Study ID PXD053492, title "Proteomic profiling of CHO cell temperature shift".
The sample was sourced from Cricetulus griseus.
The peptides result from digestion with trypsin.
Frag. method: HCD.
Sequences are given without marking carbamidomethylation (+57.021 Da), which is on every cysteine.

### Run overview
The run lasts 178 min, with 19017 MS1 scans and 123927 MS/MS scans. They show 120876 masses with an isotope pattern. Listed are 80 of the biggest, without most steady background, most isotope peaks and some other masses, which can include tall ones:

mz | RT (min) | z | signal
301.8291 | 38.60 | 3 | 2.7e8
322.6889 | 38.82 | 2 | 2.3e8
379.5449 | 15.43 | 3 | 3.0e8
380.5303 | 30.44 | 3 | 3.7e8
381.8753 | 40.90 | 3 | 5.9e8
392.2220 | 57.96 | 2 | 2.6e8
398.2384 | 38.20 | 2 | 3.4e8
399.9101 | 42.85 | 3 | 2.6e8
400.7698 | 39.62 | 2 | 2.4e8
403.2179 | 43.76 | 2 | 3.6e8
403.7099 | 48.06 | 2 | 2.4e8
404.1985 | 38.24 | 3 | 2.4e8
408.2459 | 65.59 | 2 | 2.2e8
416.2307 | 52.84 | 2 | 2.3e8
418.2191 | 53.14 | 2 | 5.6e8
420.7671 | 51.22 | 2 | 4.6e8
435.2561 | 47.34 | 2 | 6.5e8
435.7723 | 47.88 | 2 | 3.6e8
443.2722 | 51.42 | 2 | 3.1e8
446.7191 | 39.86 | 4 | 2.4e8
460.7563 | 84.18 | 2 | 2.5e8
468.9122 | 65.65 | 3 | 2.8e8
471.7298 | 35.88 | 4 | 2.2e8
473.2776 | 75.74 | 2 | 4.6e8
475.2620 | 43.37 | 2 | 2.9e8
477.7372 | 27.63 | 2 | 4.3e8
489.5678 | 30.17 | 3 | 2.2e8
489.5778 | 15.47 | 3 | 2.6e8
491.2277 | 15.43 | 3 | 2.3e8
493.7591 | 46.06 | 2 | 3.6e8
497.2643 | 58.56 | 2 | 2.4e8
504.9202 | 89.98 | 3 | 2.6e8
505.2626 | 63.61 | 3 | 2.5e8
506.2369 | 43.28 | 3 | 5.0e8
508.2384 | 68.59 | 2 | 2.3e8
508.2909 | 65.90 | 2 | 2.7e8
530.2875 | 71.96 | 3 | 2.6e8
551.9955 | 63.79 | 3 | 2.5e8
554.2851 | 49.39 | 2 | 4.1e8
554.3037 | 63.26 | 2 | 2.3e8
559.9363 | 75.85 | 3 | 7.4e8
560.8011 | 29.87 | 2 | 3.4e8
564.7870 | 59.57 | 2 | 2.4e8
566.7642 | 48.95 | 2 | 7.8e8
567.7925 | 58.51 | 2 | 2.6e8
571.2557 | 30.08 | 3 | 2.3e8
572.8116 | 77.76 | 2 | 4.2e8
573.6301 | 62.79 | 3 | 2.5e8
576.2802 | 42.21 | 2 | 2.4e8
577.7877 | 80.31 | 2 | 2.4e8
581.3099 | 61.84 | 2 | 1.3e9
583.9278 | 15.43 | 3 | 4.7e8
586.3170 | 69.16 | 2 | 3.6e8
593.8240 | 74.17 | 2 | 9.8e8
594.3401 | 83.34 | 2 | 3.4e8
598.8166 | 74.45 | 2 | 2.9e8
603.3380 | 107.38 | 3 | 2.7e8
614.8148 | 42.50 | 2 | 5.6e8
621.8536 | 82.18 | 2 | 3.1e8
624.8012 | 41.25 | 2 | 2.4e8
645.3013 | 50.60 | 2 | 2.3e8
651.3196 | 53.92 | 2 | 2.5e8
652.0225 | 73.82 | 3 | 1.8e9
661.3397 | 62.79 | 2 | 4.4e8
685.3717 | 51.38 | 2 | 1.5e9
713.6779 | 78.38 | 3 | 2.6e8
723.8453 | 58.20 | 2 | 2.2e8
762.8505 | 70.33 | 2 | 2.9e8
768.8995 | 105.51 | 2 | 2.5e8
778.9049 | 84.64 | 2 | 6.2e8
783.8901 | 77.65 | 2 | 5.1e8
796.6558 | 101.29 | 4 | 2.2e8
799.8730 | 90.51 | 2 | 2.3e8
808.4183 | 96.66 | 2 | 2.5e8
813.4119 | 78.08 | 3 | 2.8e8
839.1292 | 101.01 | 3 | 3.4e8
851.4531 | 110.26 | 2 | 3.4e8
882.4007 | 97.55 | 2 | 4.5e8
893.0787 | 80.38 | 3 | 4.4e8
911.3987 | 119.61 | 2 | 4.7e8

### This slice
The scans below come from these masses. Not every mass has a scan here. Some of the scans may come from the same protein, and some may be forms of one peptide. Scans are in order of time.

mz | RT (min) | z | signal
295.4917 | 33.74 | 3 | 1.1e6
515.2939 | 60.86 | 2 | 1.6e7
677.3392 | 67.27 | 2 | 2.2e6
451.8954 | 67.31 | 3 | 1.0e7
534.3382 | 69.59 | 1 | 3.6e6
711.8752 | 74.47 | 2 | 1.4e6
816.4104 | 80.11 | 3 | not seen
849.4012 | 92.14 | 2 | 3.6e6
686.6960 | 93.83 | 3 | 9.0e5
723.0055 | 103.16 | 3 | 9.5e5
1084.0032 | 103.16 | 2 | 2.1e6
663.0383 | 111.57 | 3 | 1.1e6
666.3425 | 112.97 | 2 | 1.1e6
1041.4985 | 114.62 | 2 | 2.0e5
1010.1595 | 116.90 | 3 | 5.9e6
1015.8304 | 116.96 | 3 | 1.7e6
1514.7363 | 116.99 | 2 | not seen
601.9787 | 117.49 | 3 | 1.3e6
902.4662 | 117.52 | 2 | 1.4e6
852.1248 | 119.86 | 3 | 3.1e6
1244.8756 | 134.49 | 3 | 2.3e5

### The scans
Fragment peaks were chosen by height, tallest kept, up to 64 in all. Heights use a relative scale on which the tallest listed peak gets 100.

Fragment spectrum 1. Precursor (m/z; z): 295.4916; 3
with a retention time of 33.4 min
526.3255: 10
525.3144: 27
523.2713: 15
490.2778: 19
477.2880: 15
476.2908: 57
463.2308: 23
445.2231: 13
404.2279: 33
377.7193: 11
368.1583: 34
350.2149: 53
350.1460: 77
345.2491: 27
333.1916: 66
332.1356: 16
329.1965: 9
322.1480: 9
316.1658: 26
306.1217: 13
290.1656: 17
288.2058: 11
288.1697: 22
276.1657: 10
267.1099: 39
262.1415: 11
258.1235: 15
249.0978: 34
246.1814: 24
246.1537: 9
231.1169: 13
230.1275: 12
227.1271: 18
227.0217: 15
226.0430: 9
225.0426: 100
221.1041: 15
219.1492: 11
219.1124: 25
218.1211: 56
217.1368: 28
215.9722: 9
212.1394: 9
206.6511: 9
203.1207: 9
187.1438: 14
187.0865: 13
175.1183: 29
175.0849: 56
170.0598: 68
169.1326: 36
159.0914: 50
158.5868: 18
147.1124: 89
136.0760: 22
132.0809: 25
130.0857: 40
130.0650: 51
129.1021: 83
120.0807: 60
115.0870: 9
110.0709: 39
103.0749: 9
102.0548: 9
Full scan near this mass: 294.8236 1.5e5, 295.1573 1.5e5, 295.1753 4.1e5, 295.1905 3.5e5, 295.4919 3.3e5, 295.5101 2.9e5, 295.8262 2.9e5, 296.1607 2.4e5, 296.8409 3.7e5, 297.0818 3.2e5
Ranked matches:
  EHTLAWK	0.98
Fragment assignments:
* 147.1124 = y1
* 333.1916 = y2
* 404.2279 = y3
* 267.1099 = b2
* 368.1583 = b3
* 129.1021 = y1-H2O
* 130.0857 = y1-NH3
* 316.1658 = y2-NH3
* 158.5868 = y2-NH3²⁺
* 249.0978 = b2-H2O
* 350.1460 = b3-H2O
* 463.2308 = b4-H2O
* 102.0548 = a1
* 110.0709 = Imm-H
* 159.0914 = Imm-W

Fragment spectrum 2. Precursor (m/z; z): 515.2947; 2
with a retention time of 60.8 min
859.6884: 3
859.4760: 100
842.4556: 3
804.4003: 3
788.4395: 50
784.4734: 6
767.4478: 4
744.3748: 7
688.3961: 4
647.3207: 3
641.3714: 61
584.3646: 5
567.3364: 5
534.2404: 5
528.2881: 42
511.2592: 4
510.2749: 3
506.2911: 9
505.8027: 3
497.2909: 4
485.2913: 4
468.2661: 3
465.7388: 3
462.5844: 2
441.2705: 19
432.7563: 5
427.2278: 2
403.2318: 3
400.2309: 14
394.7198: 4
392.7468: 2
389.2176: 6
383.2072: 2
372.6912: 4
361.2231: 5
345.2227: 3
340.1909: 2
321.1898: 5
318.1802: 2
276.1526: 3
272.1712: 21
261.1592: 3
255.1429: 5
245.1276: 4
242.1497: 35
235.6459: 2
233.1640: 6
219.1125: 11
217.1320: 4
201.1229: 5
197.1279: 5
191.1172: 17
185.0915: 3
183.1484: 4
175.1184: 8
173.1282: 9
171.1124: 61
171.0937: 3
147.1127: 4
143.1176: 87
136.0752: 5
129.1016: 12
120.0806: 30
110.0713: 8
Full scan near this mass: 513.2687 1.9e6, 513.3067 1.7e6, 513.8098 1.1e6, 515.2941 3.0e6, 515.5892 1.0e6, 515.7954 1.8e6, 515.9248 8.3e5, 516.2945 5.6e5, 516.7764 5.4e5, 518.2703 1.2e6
Ranked matches:
  AVAFLQQPR	0.99
Fragment assignments:
* 175.1184 = y1
* 272.1712 = y2
* 400.2309 = y3
* 528.2881 = y4
* 641.3714 = y5
* 321.1898 = y5²⁺
* 788.4395 = y6
* 394.7198 = y6²⁺
* 859.4760 = y7
* 171.1124 = b2
* 242.1497 = b3
* 389.2176 = b4
* 255.1429 = y2-NH3
* 383.2072 = y3-NH3
* 510.2749 = y4-H2O
* 511.2592 = y4-NH3
* 842.4556 = y7-NH3
* 143.1176 = a2
* 361.2231 = a4
* 506.2911 = parent-H2O²⁺
* 191.1172 = int(AF-CO)
* 219.1125 = int(AF)
* 233.1640 = int(FL-CO)
* 261.1592 = int(FL)
* 318.1802 = int(VAF)
* 120.0806 = Imm-F

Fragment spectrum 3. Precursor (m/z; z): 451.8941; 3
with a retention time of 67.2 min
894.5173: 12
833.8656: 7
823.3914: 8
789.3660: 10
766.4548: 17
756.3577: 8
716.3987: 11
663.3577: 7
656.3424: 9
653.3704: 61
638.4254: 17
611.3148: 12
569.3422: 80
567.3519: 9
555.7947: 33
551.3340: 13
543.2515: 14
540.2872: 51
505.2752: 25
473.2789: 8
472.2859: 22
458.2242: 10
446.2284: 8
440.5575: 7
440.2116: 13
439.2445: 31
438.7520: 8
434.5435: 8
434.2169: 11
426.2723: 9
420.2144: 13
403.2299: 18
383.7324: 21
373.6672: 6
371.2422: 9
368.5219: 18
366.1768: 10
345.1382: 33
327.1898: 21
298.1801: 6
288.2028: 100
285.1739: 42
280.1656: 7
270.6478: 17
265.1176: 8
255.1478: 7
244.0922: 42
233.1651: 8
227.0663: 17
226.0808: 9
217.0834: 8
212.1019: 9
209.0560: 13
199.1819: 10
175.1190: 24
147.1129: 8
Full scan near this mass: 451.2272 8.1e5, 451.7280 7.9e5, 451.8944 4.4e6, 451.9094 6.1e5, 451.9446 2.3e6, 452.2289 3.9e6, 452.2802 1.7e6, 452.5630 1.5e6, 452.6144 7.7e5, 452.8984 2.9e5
Ranked matches:
  DQTDQILHDIR	0.99
Fragment assignments:
* 175.1190 = y1
* 288.2028 = y2
* 403.2299 = y3
* 540.2872 = y4
* 270.6478 = y4²⁺
* 653.3704 = y5
* 327.1898 = y5²⁺
* 766.4548 = y6
* 383.7324 = y6²⁺
* 894.5173 = y7
* 505.2752 = y8²⁺
* 555.7947 = y9²⁺
* 244.0922 = b2
* 345.1382 = b3
* 438.7520 = y7-H2O²⁺
* 439.2445 = y7-NH3²⁺
* 611.3148 = y10-NH3²⁺
* 226.0808 = b2-H2O
* 227.0663 = b2-NH3
* 217.0834 = int(TD)
* 366.1768 = int(LHD)
* 458.2242 = int(TDQI)
Probable second peptide in the scan: VLKPTVFPTVPR, charge 3, m/z 451.95; its peaks: y3 371.2422, y4 472.2859, y5 569.3422, b6 638.4254

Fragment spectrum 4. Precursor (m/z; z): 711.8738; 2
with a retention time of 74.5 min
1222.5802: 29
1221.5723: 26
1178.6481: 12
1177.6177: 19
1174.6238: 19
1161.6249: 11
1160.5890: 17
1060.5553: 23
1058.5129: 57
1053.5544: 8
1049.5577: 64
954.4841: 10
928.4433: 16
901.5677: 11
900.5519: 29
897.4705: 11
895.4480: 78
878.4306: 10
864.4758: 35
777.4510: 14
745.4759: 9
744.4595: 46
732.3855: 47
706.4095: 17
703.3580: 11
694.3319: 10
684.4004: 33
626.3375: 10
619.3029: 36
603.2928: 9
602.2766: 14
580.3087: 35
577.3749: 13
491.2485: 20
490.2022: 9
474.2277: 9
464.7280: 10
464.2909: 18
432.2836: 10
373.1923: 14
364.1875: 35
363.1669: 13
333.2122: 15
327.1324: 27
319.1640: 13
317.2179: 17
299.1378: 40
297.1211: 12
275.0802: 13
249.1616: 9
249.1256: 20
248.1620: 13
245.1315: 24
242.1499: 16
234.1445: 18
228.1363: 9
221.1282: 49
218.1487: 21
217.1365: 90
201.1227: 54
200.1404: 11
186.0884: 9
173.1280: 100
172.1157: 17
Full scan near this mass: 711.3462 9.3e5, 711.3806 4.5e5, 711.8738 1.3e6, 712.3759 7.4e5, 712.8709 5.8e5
Ranked matches:
  TFNCGVGAALVVSK	0.95
Fragment assignments:
* 234.1445 = y2
* 333.2122 = y3
* 432.2836 = y4
* 744.4595 = y8
* 900.5519 = y10
* 1174.6238 = y12
* 249.1256 = b2
* 363.1669 = b3
* 221.1282 = a2
* 703.3580 = parent-NH3²⁺
Probable second peptide in the scan: MLQGQSAELFVAK, charge 2, m/z 711.38; its peaks: y2 218.1487, b2 245.1315, y3 317.2179, b3 373.1923, y5 577.3749, y6 706.4095, y7 777.4510, y10 1049.5577, y11 1177.6177

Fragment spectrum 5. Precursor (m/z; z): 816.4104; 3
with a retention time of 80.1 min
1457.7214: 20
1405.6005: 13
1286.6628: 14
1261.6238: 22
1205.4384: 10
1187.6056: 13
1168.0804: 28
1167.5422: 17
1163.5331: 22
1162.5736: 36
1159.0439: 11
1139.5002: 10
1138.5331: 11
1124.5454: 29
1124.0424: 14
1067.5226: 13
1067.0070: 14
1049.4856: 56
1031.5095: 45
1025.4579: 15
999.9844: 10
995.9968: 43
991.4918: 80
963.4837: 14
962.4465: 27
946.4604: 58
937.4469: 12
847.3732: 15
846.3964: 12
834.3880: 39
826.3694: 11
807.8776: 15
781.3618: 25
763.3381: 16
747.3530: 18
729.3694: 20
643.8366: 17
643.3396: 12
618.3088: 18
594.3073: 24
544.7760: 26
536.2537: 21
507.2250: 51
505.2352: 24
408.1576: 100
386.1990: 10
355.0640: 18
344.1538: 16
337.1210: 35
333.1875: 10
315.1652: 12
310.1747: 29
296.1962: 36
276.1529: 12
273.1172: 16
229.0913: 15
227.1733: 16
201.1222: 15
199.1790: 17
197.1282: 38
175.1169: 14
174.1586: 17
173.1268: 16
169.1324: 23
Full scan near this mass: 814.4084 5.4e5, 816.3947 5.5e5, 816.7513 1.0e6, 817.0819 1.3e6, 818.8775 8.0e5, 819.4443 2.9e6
Ranked matches:
  ISNAAVSITDHTVLAQFCKDEK	0.90
Fragment assignments:
* 276.1529 = y2
* 826.3694 = y6
* 1025.4579 = y8
* 1138.5331 = y9
* 846.3964 = y14²⁺
* 946.4604 = y16²⁺
* 995.9968 = y17²⁺
* 1031.5095 = y18²⁺
* 1067.0070 = y19²⁺
* 1124.0424 = y20²⁺
* 1167.5422 = y21²⁺
* 201.1222 = b2
* 315.1652 = b3
* 386.1990 = b4
* 643.3396 = b7
* 1457.7214 = y12-H2O
* 729.3694 = y12-H2O²⁺
* 937.4469 = y16-H2O²⁺
* 1159.0439 = y21-NH3²⁺
* 173.1268 = a2
* 273.1172 = int(SNA)
* 344.1538 = int(SNAA)
* 1124.5454 = y20²⁺ iso1

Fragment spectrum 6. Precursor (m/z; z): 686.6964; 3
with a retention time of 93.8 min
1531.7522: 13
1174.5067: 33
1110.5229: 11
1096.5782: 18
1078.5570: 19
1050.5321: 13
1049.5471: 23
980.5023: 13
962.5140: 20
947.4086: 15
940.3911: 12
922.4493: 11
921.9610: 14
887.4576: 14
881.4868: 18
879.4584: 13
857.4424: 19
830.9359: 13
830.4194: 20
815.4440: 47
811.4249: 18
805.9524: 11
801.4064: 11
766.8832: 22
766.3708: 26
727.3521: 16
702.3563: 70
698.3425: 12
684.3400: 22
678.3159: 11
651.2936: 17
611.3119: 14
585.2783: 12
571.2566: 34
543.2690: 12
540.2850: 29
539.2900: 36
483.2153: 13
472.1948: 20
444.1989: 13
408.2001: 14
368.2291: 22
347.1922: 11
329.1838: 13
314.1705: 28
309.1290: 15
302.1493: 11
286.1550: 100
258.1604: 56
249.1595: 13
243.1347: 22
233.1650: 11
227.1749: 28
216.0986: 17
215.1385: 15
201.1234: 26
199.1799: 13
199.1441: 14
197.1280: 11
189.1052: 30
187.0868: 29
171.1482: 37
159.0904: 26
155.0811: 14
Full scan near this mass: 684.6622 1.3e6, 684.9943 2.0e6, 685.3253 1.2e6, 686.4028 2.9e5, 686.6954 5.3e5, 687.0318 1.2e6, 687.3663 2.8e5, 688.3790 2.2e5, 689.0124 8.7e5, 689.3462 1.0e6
Ranked matches:
  VWIKPGAEQSFLYGNHVL	0.99
Fragment assignments:
* 368.2291 = y3
* 539.2900 = y5
* 702.3563 = y6
* 815.4440 = y7
* 962.5140 = y8
* 1049.5471 = y9
* 1531.7522 = y14
* 766.3708 = y14²⁺
* 830.4194 = y15²⁺
* 286.1550 = b2
* 881.4868 = b8
* 1096.5782 = b10
* 1078.5570 = b10-H2O
* 540.2850 = b10-NH3²⁺
* 258.1604 = a2
* 155.0811 = int(PG)
* 216.0986 = int(QS)
* 309.1290 = int(GNH)
* 408.2001 = int(GNHV)
* 472.1948 = int(YGNH)
* 159.0904 = Imm-W

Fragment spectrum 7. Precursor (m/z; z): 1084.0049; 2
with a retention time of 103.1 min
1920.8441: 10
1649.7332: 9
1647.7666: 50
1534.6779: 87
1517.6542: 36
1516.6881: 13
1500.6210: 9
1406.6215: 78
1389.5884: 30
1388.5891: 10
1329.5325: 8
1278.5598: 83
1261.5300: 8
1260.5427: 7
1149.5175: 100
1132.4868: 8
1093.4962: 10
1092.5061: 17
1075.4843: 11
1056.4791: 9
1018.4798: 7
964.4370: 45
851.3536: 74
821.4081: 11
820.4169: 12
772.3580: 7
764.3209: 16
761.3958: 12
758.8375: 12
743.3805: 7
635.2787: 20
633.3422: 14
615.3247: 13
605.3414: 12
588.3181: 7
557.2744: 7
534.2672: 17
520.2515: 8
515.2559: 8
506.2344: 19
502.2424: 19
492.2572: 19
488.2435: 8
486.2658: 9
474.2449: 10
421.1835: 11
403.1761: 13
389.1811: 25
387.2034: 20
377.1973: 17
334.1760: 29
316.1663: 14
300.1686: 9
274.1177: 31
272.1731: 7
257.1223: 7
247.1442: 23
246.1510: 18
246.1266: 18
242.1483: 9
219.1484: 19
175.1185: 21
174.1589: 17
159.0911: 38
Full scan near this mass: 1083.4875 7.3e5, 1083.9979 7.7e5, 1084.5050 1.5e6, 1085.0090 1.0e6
Ranked matches:
  VFSWLQQEGQLSEEEMAR	0.99
Fragment assignments:
* 175.1185 = y1
* 377.1973 = y3
* 506.2344 = y4
* 635.2787 = y5
* 764.3209 = y6
* 851.3536 = y7
* 964.4370 = y8
* 1092.5061 = y9
* 1149.5175 = y10
* 1278.5598 = y11
* 1406.6215 = y12
* 1534.6779 = y13
* 1647.7666 = y14
* 1920.8441 = y16
* 247.1442 = b2
* 334.1760 = b3
* 520.2515 = b4
* 633.3422 = b5
* 761.3958 = b6
* 1132.4868 = y10-NH3
* 1260.5427 = y11-H2O
* 1261.5300 = y11-NH3
* 1388.5891 = y12-H2O
* 1389.5884 = y12-NH3
* 1516.6881 = y13-H2O
* 1517.6542 = y13-NH3
* 758.8375 = y13-H2O²⁺
* 316.1663 = b3-H2O
* 502.2424 = b4-H2O
* 615.3247 = b5-H2O
* 743.3805 = b6-H2O
* 219.1484 = a2
* 492.2572 = a4
* 605.3414 = a5
* 1075.4843 = parent-NH3²⁺
* 242.1483 = int(LQ)
* 257.1223 = int(QQ)
* 272.1731 = int(WL-CO)
* 274.1177 = int(SW)
* 300.1686 = int(WL)
* 387.2034 = int(SWL)
* 403.1761 = int(FSW-H2O)
* 421.1835 = int(FSW)
* 515.2559 = int(SWLQ)
* 534.2672 = int(FSWL)
* 159.0911 = Imm-W

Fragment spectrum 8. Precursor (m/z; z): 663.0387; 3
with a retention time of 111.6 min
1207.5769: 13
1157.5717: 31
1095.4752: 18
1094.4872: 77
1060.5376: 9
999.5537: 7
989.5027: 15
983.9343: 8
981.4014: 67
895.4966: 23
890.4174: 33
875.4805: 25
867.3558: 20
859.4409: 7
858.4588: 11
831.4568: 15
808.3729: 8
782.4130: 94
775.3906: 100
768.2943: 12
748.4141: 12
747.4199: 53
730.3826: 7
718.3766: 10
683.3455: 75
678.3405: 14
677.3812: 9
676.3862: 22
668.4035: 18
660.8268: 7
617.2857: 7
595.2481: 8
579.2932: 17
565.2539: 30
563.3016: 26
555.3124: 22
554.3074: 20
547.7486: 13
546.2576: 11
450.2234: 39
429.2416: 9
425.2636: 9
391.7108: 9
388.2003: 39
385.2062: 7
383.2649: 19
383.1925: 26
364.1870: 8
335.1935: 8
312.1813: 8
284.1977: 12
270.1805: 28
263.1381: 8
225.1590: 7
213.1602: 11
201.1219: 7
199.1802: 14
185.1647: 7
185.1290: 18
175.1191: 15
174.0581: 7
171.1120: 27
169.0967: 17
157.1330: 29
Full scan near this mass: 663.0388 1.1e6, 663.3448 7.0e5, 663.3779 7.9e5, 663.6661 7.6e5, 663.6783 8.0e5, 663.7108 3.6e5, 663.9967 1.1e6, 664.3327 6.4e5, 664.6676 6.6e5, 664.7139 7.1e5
Ranked matches:
  VAVLISGTGSNLQALIDSTK	0.99
Fragment assignments:
* 335.1935 = y3
* 450.2234 = y4
* 563.3016 = y5
* 676.3862 = y6
* 747.4199 = y7
* 875.4805 = y8
* 171.1120 = b2
* 270.1805 = b3
* 383.2649 = b4
* 999.5537 = b11
* 858.4588 = y8-NH3
* 429.2416 = y8-H2O²⁺
* 284.1977 = int(AVL)

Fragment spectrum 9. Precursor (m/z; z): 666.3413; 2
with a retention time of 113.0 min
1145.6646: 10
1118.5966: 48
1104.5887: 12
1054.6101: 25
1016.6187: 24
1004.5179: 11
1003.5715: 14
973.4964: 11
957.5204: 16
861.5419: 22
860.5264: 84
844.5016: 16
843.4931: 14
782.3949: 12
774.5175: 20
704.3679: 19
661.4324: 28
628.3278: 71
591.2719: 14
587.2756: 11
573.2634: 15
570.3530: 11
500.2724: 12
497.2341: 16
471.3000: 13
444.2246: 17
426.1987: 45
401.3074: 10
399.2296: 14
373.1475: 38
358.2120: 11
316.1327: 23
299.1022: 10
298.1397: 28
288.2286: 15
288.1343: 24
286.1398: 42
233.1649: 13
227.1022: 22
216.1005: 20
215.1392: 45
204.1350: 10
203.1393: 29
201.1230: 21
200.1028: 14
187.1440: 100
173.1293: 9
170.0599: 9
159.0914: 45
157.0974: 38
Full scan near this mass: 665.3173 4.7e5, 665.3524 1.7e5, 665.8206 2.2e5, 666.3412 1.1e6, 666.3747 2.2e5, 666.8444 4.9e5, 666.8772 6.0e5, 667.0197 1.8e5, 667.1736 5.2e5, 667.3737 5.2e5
Ranked matches:
  GVEITGFPEAQAL	0.99
Fragment assignments:
* 203.1393 = y2
* 628.3278 = y6
* 157.0974 = b2
* 286.1398 = b3
* 500.2724 = b5
* 704.3679 = b7

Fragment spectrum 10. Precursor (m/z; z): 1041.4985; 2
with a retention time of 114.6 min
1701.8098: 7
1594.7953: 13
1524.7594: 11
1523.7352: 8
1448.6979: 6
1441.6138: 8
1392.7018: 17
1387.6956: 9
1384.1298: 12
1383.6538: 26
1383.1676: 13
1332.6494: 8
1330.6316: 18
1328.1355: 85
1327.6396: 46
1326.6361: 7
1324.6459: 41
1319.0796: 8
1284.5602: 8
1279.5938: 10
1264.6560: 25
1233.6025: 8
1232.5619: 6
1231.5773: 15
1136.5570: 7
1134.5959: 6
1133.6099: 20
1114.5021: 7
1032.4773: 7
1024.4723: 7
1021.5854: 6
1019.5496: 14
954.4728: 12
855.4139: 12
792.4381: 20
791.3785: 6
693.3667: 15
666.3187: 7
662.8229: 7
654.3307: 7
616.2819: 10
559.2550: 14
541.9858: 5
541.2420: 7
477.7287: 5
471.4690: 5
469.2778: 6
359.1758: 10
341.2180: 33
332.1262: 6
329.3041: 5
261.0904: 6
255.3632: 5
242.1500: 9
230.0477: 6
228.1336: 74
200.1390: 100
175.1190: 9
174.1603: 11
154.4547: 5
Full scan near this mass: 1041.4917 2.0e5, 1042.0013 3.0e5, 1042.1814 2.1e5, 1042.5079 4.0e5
Ranked matches:
  NLMEAMQMNGAVVSNGFLR	0.99
Fragment assignments:
* 175.1190 = y1
* 693.3667 = y6
* 792.4381 = y7
* 1019.5496 = y10
* 1133.6099 = y11
* 1264.6560 = y12
* 1392.7018 = y13
* 1523.7352 = y14
* 1594.7953 = y15
* 228.1336 = b2
* 359.1758 = b3
* 559.2550 = b5
* 541.2420 = b5-H2O
* 200.1390 = a2
* 1032.4773 = parent-H2O²⁺
* 332.1262 = int(MEA)
Probable second peptide in the scan: NIIQPPSCVLHYYNVPLCVTEETFTK, charge 3, m/z 1041.51; its peaks: b3 341.2180, b4 469.2778, y7 855.4139, y8 954.4728, y9 1114.5021, y11 1324.6459

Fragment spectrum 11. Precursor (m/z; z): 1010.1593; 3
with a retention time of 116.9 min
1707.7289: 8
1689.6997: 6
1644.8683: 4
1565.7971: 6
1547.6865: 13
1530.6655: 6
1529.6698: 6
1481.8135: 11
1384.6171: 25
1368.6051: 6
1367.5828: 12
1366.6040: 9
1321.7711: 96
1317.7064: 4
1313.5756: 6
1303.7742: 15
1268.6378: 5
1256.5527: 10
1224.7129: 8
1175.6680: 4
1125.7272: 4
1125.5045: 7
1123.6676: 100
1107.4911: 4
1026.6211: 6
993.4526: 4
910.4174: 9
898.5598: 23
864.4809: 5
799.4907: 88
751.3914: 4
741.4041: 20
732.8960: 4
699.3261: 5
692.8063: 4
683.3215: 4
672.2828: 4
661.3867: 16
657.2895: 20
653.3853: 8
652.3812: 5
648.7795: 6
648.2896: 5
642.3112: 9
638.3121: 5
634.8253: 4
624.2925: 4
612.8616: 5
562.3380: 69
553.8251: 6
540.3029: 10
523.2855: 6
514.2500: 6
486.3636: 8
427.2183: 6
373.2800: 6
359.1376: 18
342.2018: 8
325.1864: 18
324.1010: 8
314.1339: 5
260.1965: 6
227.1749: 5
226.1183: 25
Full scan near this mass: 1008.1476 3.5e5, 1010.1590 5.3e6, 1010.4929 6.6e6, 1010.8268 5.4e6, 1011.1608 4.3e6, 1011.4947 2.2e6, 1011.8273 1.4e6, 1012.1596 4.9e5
Ranked matches:
  LLDGDQGPNTGGMGAYCPTPQVPTDLLLK	0.99
Fragment assignments:
* 260.1965 = y2
* 373.2800 = y3
* 486.3636 = y4
* 799.4907 = y7
* 898.5598 = y8
* 1026.6211 = y9
* 1123.6676 = y10
* 562.3380 = y10²⁺
* 1224.7129 = y11
* 612.8616 = y11²⁺
* 1321.7711 = y12
* 661.3867 = y12²⁺
* 1481.8135 = y13
* 741.4041 = y13²⁺
* 1644.8683 = y14
* 227.1749 = b2
* 342.2018 = b3
* 514.2500 = b5
* 642.3112 = b6
* 699.3261 = b7
* 910.4174 = b9
* 1125.5045 = b12
* 1256.5527 = b13
* 1313.5756 = b14
* 1384.6171 = b15
* 1547.6865 = b16
* 553.8251 = y10-NH3²⁺
* 652.3812 = y12-H2O²⁺
* 732.8960 = y13-NH3²⁺
* 624.2925 = b6-H2O
* 993.4526 = b10-H2O
* 1366.6040 = b15-H2O
* 1367.5828 = b15-NH3
* 1529.6698 = b16-H2O
* 1530.6655 = b16-NH3
* 1689.6997 = b17-H2O
* 226.1183 = int(PQ)
* 314.1339 = int(PTD)
* 324.1010 = int(YC)
* 325.1864 = int(PQV)
* 359.1376 = int(CPT)
* 427.2183 = int(PTDL)
* 523.2855 = int(PTPQV)
* 540.3029 = int(PTDLL)
* 638.3121 = int(PQVPTD)
* 653.3853 = int(PTDLLL)

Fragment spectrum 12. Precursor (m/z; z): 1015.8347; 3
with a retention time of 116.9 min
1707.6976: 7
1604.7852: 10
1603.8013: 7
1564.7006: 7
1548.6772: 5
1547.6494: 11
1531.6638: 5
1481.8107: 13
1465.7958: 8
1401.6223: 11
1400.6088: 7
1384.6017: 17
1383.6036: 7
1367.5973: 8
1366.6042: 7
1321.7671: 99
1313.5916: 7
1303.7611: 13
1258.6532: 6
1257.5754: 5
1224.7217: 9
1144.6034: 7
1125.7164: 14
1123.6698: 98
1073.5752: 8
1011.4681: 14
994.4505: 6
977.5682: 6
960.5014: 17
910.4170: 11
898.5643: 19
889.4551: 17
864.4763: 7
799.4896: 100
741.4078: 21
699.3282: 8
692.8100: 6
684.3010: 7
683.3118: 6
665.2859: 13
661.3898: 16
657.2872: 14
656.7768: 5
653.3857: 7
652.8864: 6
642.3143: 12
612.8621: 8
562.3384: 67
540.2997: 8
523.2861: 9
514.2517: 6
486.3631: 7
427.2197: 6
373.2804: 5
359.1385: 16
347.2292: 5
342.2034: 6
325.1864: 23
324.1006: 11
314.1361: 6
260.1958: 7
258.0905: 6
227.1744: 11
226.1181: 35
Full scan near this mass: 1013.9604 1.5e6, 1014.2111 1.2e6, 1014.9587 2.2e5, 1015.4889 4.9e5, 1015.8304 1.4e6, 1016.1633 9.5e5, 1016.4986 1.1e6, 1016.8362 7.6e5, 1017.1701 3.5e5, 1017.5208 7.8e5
Ranked matches:
  LLDGDQGPNTGGM(+15.99)GAYCPTPQVPTDLLLK as its M+1 isotope	0.90
Fragment assignments:
* 260.1958 = y2
* 373.2804 = y3
* 486.3631 = y4
* 799.4896 = y7
* 898.5643 = y8
* 1123.6698 = y10
* 562.3384 = y10²⁺
* 1224.7217 = y11
* 612.8621 = y11²⁺
* 1321.7671 = y12
* 661.3898 = y12²⁺
* 1481.8107 = y13
* 741.4078 = y13²⁺
* 227.1744 = b2
* 342.2034 = b3
* 514.2517 = b5
* 642.3143 = b6
* 699.3282 = b7
* 910.4170 = b9
* 1011.4681 = b10
* 1400.6088 = b15
* 1303.7611 = y12-H2O
* 652.8864 = y12-NH3²⁺
* 994.4505 = b10-NH3
* 1383.6036 = b15-NH3
* 226.1181 = int(PQ)
* 258.0905 = int(CP)
* 314.1361 = int(PTD)
* 324.1006 = int(YC)
* 325.1864 = int(PQV)
* 359.1385 = int(CPT)
* 427.2197 = int(PTDL)
* 523.2861 = int(PTPQV)
* 540.2997 = int(PTDLL)
* 653.3857 = int(PTDLLL)
* 1384.6017 = b15-NH3 iso1
* 1401.6223 = b15 iso1

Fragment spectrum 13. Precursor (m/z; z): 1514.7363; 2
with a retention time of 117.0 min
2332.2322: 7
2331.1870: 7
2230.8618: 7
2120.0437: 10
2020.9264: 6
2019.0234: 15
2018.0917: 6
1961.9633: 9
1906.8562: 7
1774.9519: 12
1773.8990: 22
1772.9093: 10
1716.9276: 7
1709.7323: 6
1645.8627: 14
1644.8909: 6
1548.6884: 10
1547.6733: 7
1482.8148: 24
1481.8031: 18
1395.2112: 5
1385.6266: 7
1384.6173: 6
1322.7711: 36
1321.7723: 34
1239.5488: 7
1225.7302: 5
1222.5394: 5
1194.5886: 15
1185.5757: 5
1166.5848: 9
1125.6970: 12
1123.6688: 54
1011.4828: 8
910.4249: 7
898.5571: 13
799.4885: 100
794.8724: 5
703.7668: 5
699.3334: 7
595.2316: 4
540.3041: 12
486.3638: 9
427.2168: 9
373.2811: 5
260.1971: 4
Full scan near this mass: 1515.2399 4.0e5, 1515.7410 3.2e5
Same neutral mass as scan 11, in a different charge state and at about the same time. Recurring here: that scan's y3, y4, y7, y8, y10, y12, y13 and y14.
Ranked matches:
  LLDGDQGPNTGGMGAYCPTPQVPTDLLLK	0.90
Fragment assignments:
* 260.1971 = y2
* 373.2811 = y3
* 486.3638 = y4
* 799.4885 = y7
* 898.5571 = y8
* 1123.6688 = y10
* 1321.7723 = y12
* 1481.8031 = y13
* 1644.8909 = y14
* 1772.9093 = y16
* 699.3334 = b7
* 910.4249 = b9
* 1011.4828 = b10
* 1384.6173 = b15
* 1547.6733 = b16
* 1185.5757 = y23-NH3²⁺
* 1239.5488 = b13-NH3
* 427.2168 = int(PTDL)
* 540.3041 = int(PTDLL)
* 1322.7711 = y12 iso1
* 1385.6266 = b15 iso1
* 1482.8148 = y13 iso1
* 1548.6884 = b16 iso1

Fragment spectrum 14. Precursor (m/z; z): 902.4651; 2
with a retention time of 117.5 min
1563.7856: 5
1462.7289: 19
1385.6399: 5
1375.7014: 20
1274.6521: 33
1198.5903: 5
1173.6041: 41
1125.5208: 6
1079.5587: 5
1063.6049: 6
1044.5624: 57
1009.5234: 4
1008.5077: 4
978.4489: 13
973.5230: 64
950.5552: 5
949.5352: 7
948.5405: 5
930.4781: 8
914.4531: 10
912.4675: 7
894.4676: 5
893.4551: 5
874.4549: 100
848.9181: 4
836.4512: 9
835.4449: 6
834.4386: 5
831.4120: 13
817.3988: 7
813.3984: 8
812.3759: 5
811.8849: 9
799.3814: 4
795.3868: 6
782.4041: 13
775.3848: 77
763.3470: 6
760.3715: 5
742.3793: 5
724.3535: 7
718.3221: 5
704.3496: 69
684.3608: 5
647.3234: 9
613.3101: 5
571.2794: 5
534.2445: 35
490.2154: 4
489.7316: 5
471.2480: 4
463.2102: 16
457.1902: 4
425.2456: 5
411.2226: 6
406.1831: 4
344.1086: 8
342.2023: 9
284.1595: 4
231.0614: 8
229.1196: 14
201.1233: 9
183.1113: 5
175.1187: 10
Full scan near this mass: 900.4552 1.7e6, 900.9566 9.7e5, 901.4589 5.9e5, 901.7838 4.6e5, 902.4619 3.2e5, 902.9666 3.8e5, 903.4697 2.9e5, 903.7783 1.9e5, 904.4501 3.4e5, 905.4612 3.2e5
Ranked matches:
  LDLSTTEAVVAGIAGACR	0.99
Fragment assignments:
* 175.1187 = y1
* 406.1831 = y3
* 463.2102 = y4
* 534.2445 = y5
* 647.3234 = y6
* 704.3496 = y7
* 775.3848 = y8
* 874.4549 = y9
* 973.5230 = y10
* 1044.5624 = y11
* 1173.6041 = y12
* 1274.6521 = y13
* 1375.7014 = y14
* 1462.7289 = y15
* 229.1196 = b2
* 342.2023 = b3
* 760.3715 = b7
* 831.4120 = b8
* 930.4781 = b9
* 411.2226 = b4-H2O
* 813.3984 = b8-H2O
* 912.4675 = b9-H2O
* 201.1233 = a2
* 893.4551 = parent-H2O²⁺

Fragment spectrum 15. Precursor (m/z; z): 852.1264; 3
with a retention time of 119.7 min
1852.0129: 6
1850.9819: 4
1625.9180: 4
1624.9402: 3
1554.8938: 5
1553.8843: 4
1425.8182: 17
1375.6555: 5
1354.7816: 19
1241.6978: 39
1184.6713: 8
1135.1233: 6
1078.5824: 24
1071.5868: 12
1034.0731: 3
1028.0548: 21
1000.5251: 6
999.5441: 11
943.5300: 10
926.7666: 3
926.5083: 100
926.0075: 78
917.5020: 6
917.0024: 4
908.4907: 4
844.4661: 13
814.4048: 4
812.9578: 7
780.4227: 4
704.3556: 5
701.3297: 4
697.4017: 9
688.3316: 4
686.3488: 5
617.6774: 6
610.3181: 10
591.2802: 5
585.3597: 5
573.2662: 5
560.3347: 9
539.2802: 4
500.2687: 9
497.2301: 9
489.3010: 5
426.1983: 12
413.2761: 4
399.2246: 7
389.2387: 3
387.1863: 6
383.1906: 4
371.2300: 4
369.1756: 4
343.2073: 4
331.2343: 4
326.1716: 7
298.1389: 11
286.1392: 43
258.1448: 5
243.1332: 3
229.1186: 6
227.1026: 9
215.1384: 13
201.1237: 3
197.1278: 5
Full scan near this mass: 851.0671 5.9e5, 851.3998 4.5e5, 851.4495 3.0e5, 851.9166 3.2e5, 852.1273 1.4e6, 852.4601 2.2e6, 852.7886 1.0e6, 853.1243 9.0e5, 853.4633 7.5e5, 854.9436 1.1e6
Relative to scan 9, this peptide measures about 1222.69 Da heavier. The peaks in common include that scan's b3, b5 and b7. Shifted by that mass: scan 9's y2 to 1425.8182 (y14 here), y6 to 1850.9819 (y18 here).
Ranked matches:
  GVEITGFPEAQALGLQVFHAGTALK	0.99
Fragment assignments:
* 331.2343 = y3
* 489.3010 = y5
* 560.3347 = y6
* 697.4017 = y7
* 844.4661 = y8
* 943.5300 = y9
* 1071.5868 = y10
* 1184.6713 = y11
* 1241.6978 = y12
* 1354.7816 = y13
* 1425.8182 = y14
* 1553.8843 = y15
* 1624.9402 = y16
* 812.9578 = y16²⁺
* 1850.9819 = y18
* 926.0075 = y18²⁺
* 999.5441 = y19²⁺
* 1028.0548 = y20²⁺
* 1078.5824 = y21²⁺
* 1135.1233 = y22²⁺
* 286.1392 = b3
* 399.2246 = b4
* 500.2687 = b5
* 704.3556 = b7
* 926.5083 = y9-NH3
* 917.0024 = y18-H2O²⁺
* 917.5020 = y18-NH3²⁺
* 539.2802 = b6-H2O
* 686.3488 = b7-H2O
* 258.1448 = a3
* 371.2300 = a4
* 197.1278 = int(IT-H2O)
* 201.1237 = int(VE-CO)
* 215.1384 = int(IT)
* 227.1026 = int(PE)
* 229.1186 = int(VE)
* 243.1332 = int(EI)
* 298.1389 = int(PEA)
* 426.1983 = int(PEAQ)
* 610.3181 = int(PEAQAL)
* 1554.8938 = y15 iso1

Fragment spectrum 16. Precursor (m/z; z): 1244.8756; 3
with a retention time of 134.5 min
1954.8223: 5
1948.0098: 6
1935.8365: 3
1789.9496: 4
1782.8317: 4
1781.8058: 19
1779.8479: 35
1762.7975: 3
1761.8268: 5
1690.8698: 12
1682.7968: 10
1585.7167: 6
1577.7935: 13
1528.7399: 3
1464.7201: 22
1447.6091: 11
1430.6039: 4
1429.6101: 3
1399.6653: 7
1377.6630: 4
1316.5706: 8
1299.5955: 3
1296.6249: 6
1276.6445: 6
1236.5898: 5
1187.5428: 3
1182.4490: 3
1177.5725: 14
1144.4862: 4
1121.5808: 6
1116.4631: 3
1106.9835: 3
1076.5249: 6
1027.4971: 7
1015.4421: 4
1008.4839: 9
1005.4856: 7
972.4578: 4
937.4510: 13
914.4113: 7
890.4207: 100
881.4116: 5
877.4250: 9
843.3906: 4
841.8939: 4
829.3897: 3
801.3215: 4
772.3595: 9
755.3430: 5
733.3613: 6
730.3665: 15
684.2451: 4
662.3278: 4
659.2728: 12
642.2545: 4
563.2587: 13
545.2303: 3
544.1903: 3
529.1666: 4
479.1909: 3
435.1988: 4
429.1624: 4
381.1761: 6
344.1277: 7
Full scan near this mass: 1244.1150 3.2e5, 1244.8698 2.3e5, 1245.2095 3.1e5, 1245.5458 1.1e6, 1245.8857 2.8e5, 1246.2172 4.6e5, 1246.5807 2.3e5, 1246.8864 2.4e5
Ranked matches:
  QADCALLGGETAEMPDMYPPGEYDLAGFAVGAMER	0.99
Fragment assignments:
* 435.1988 = y3
* 563.2587 = y5
* 662.3278 = y6
* 733.3613 = y7
* 937.4510 = y9
* 1008.4839 = y10
* 1121.5808 = y11
* 1236.5898 = y12
* 1399.6653 = y13
* 1528.7399 = y14
* 1585.7167 = y15
* 1682.7968 = y16
* 841.8939 = y16²⁺
* 1779.8479 = y17
* 890.4207 = y17²⁺
* 659.2728 = b6
* 772.3595 = b7
* 829.3897 = b8
* 1015.4421 = b10
* 1187.5428 = b12
* 1316.5706 = b13
* 1447.6091 = b14
* 1761.8268 = y17-H2O
* 1762.7975 = y17-NH3
* 881.4116 = y17-H2O²⁺
* 529.1666 = b5-NH3
* 642.2545 = b6-NH3
* 755.3430 = b7-NH3
* 1429.6101 = b14-H2O
* 1430.6039 = b14-NH3
* 344.1277 = int(MPD)
* 381.1761 = int(PPGE)

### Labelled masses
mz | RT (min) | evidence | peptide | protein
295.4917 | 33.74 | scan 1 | EHTLAWK | Gart
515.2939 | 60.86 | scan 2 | AVAFLQQPR | Gart
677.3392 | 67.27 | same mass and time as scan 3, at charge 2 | DQTDQILHDIR | Gart
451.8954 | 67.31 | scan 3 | DQTDQILHDIR | Gart
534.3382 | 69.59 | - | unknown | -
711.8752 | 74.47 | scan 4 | TFNCGVGAALVVSK | Gart
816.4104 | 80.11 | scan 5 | ISNAAVSITDHTVLAQFCKDEK | Gart
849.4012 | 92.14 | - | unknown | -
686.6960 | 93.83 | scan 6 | VWIKPGAEQSFLYGNHVL | 60S ribosome subunit biogenesis protein NIP7 homolog (A0A8C2LLW7)
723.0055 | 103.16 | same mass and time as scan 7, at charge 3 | VFSWLQQEGQLSEEEMAR | Gart
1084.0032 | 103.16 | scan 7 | VFSWLQQEGQLSEEEMAR | Gart
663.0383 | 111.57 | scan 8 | VAVLISGTGSNLQALIDSTK | Gart
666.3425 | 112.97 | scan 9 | GVEITGFPEAQAL | Gart
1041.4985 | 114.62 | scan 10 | NLMEAMQMNGAVVSNGFLR | Gart
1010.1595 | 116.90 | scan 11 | LLDGDQGPNTGGMGAYCPTPQVPTDLLLK | Gart
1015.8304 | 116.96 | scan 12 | LLDGDQGPNTGGM(+15.99)GAYCPTPQVPTDLLLK as its M+1 isotope | Gart
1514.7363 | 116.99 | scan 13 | LLDGDQGPNTGGMGAYCPTPQVPTDLLLK | Gart
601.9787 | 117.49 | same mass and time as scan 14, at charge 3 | LDLSTTEAVVAGIAGACR | Gart
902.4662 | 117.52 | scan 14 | LDLSTTEAVVAGIAGACR | Gart
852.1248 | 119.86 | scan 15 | GVEITGFPEAQALGLQVFHAGTALK | Gart
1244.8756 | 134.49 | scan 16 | QADCALLGGETAEMPDMYPPGEYDLAGFAVGAMER | Gart

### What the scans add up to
- Scans 1, 2, 3, 4, 5, 7, 8, 9, 10, 11, 12, 13, 14, 15 and 16: 13 peptides of Trifunctional purine biosynthetic protein adenosine-3 (Gart, G3GT56). These scans cover residues 14-20, 45-66, 221-249, 351-375, 425-433, 543-595, 712-754, 780-798 and 810-829 of its 1010 residues.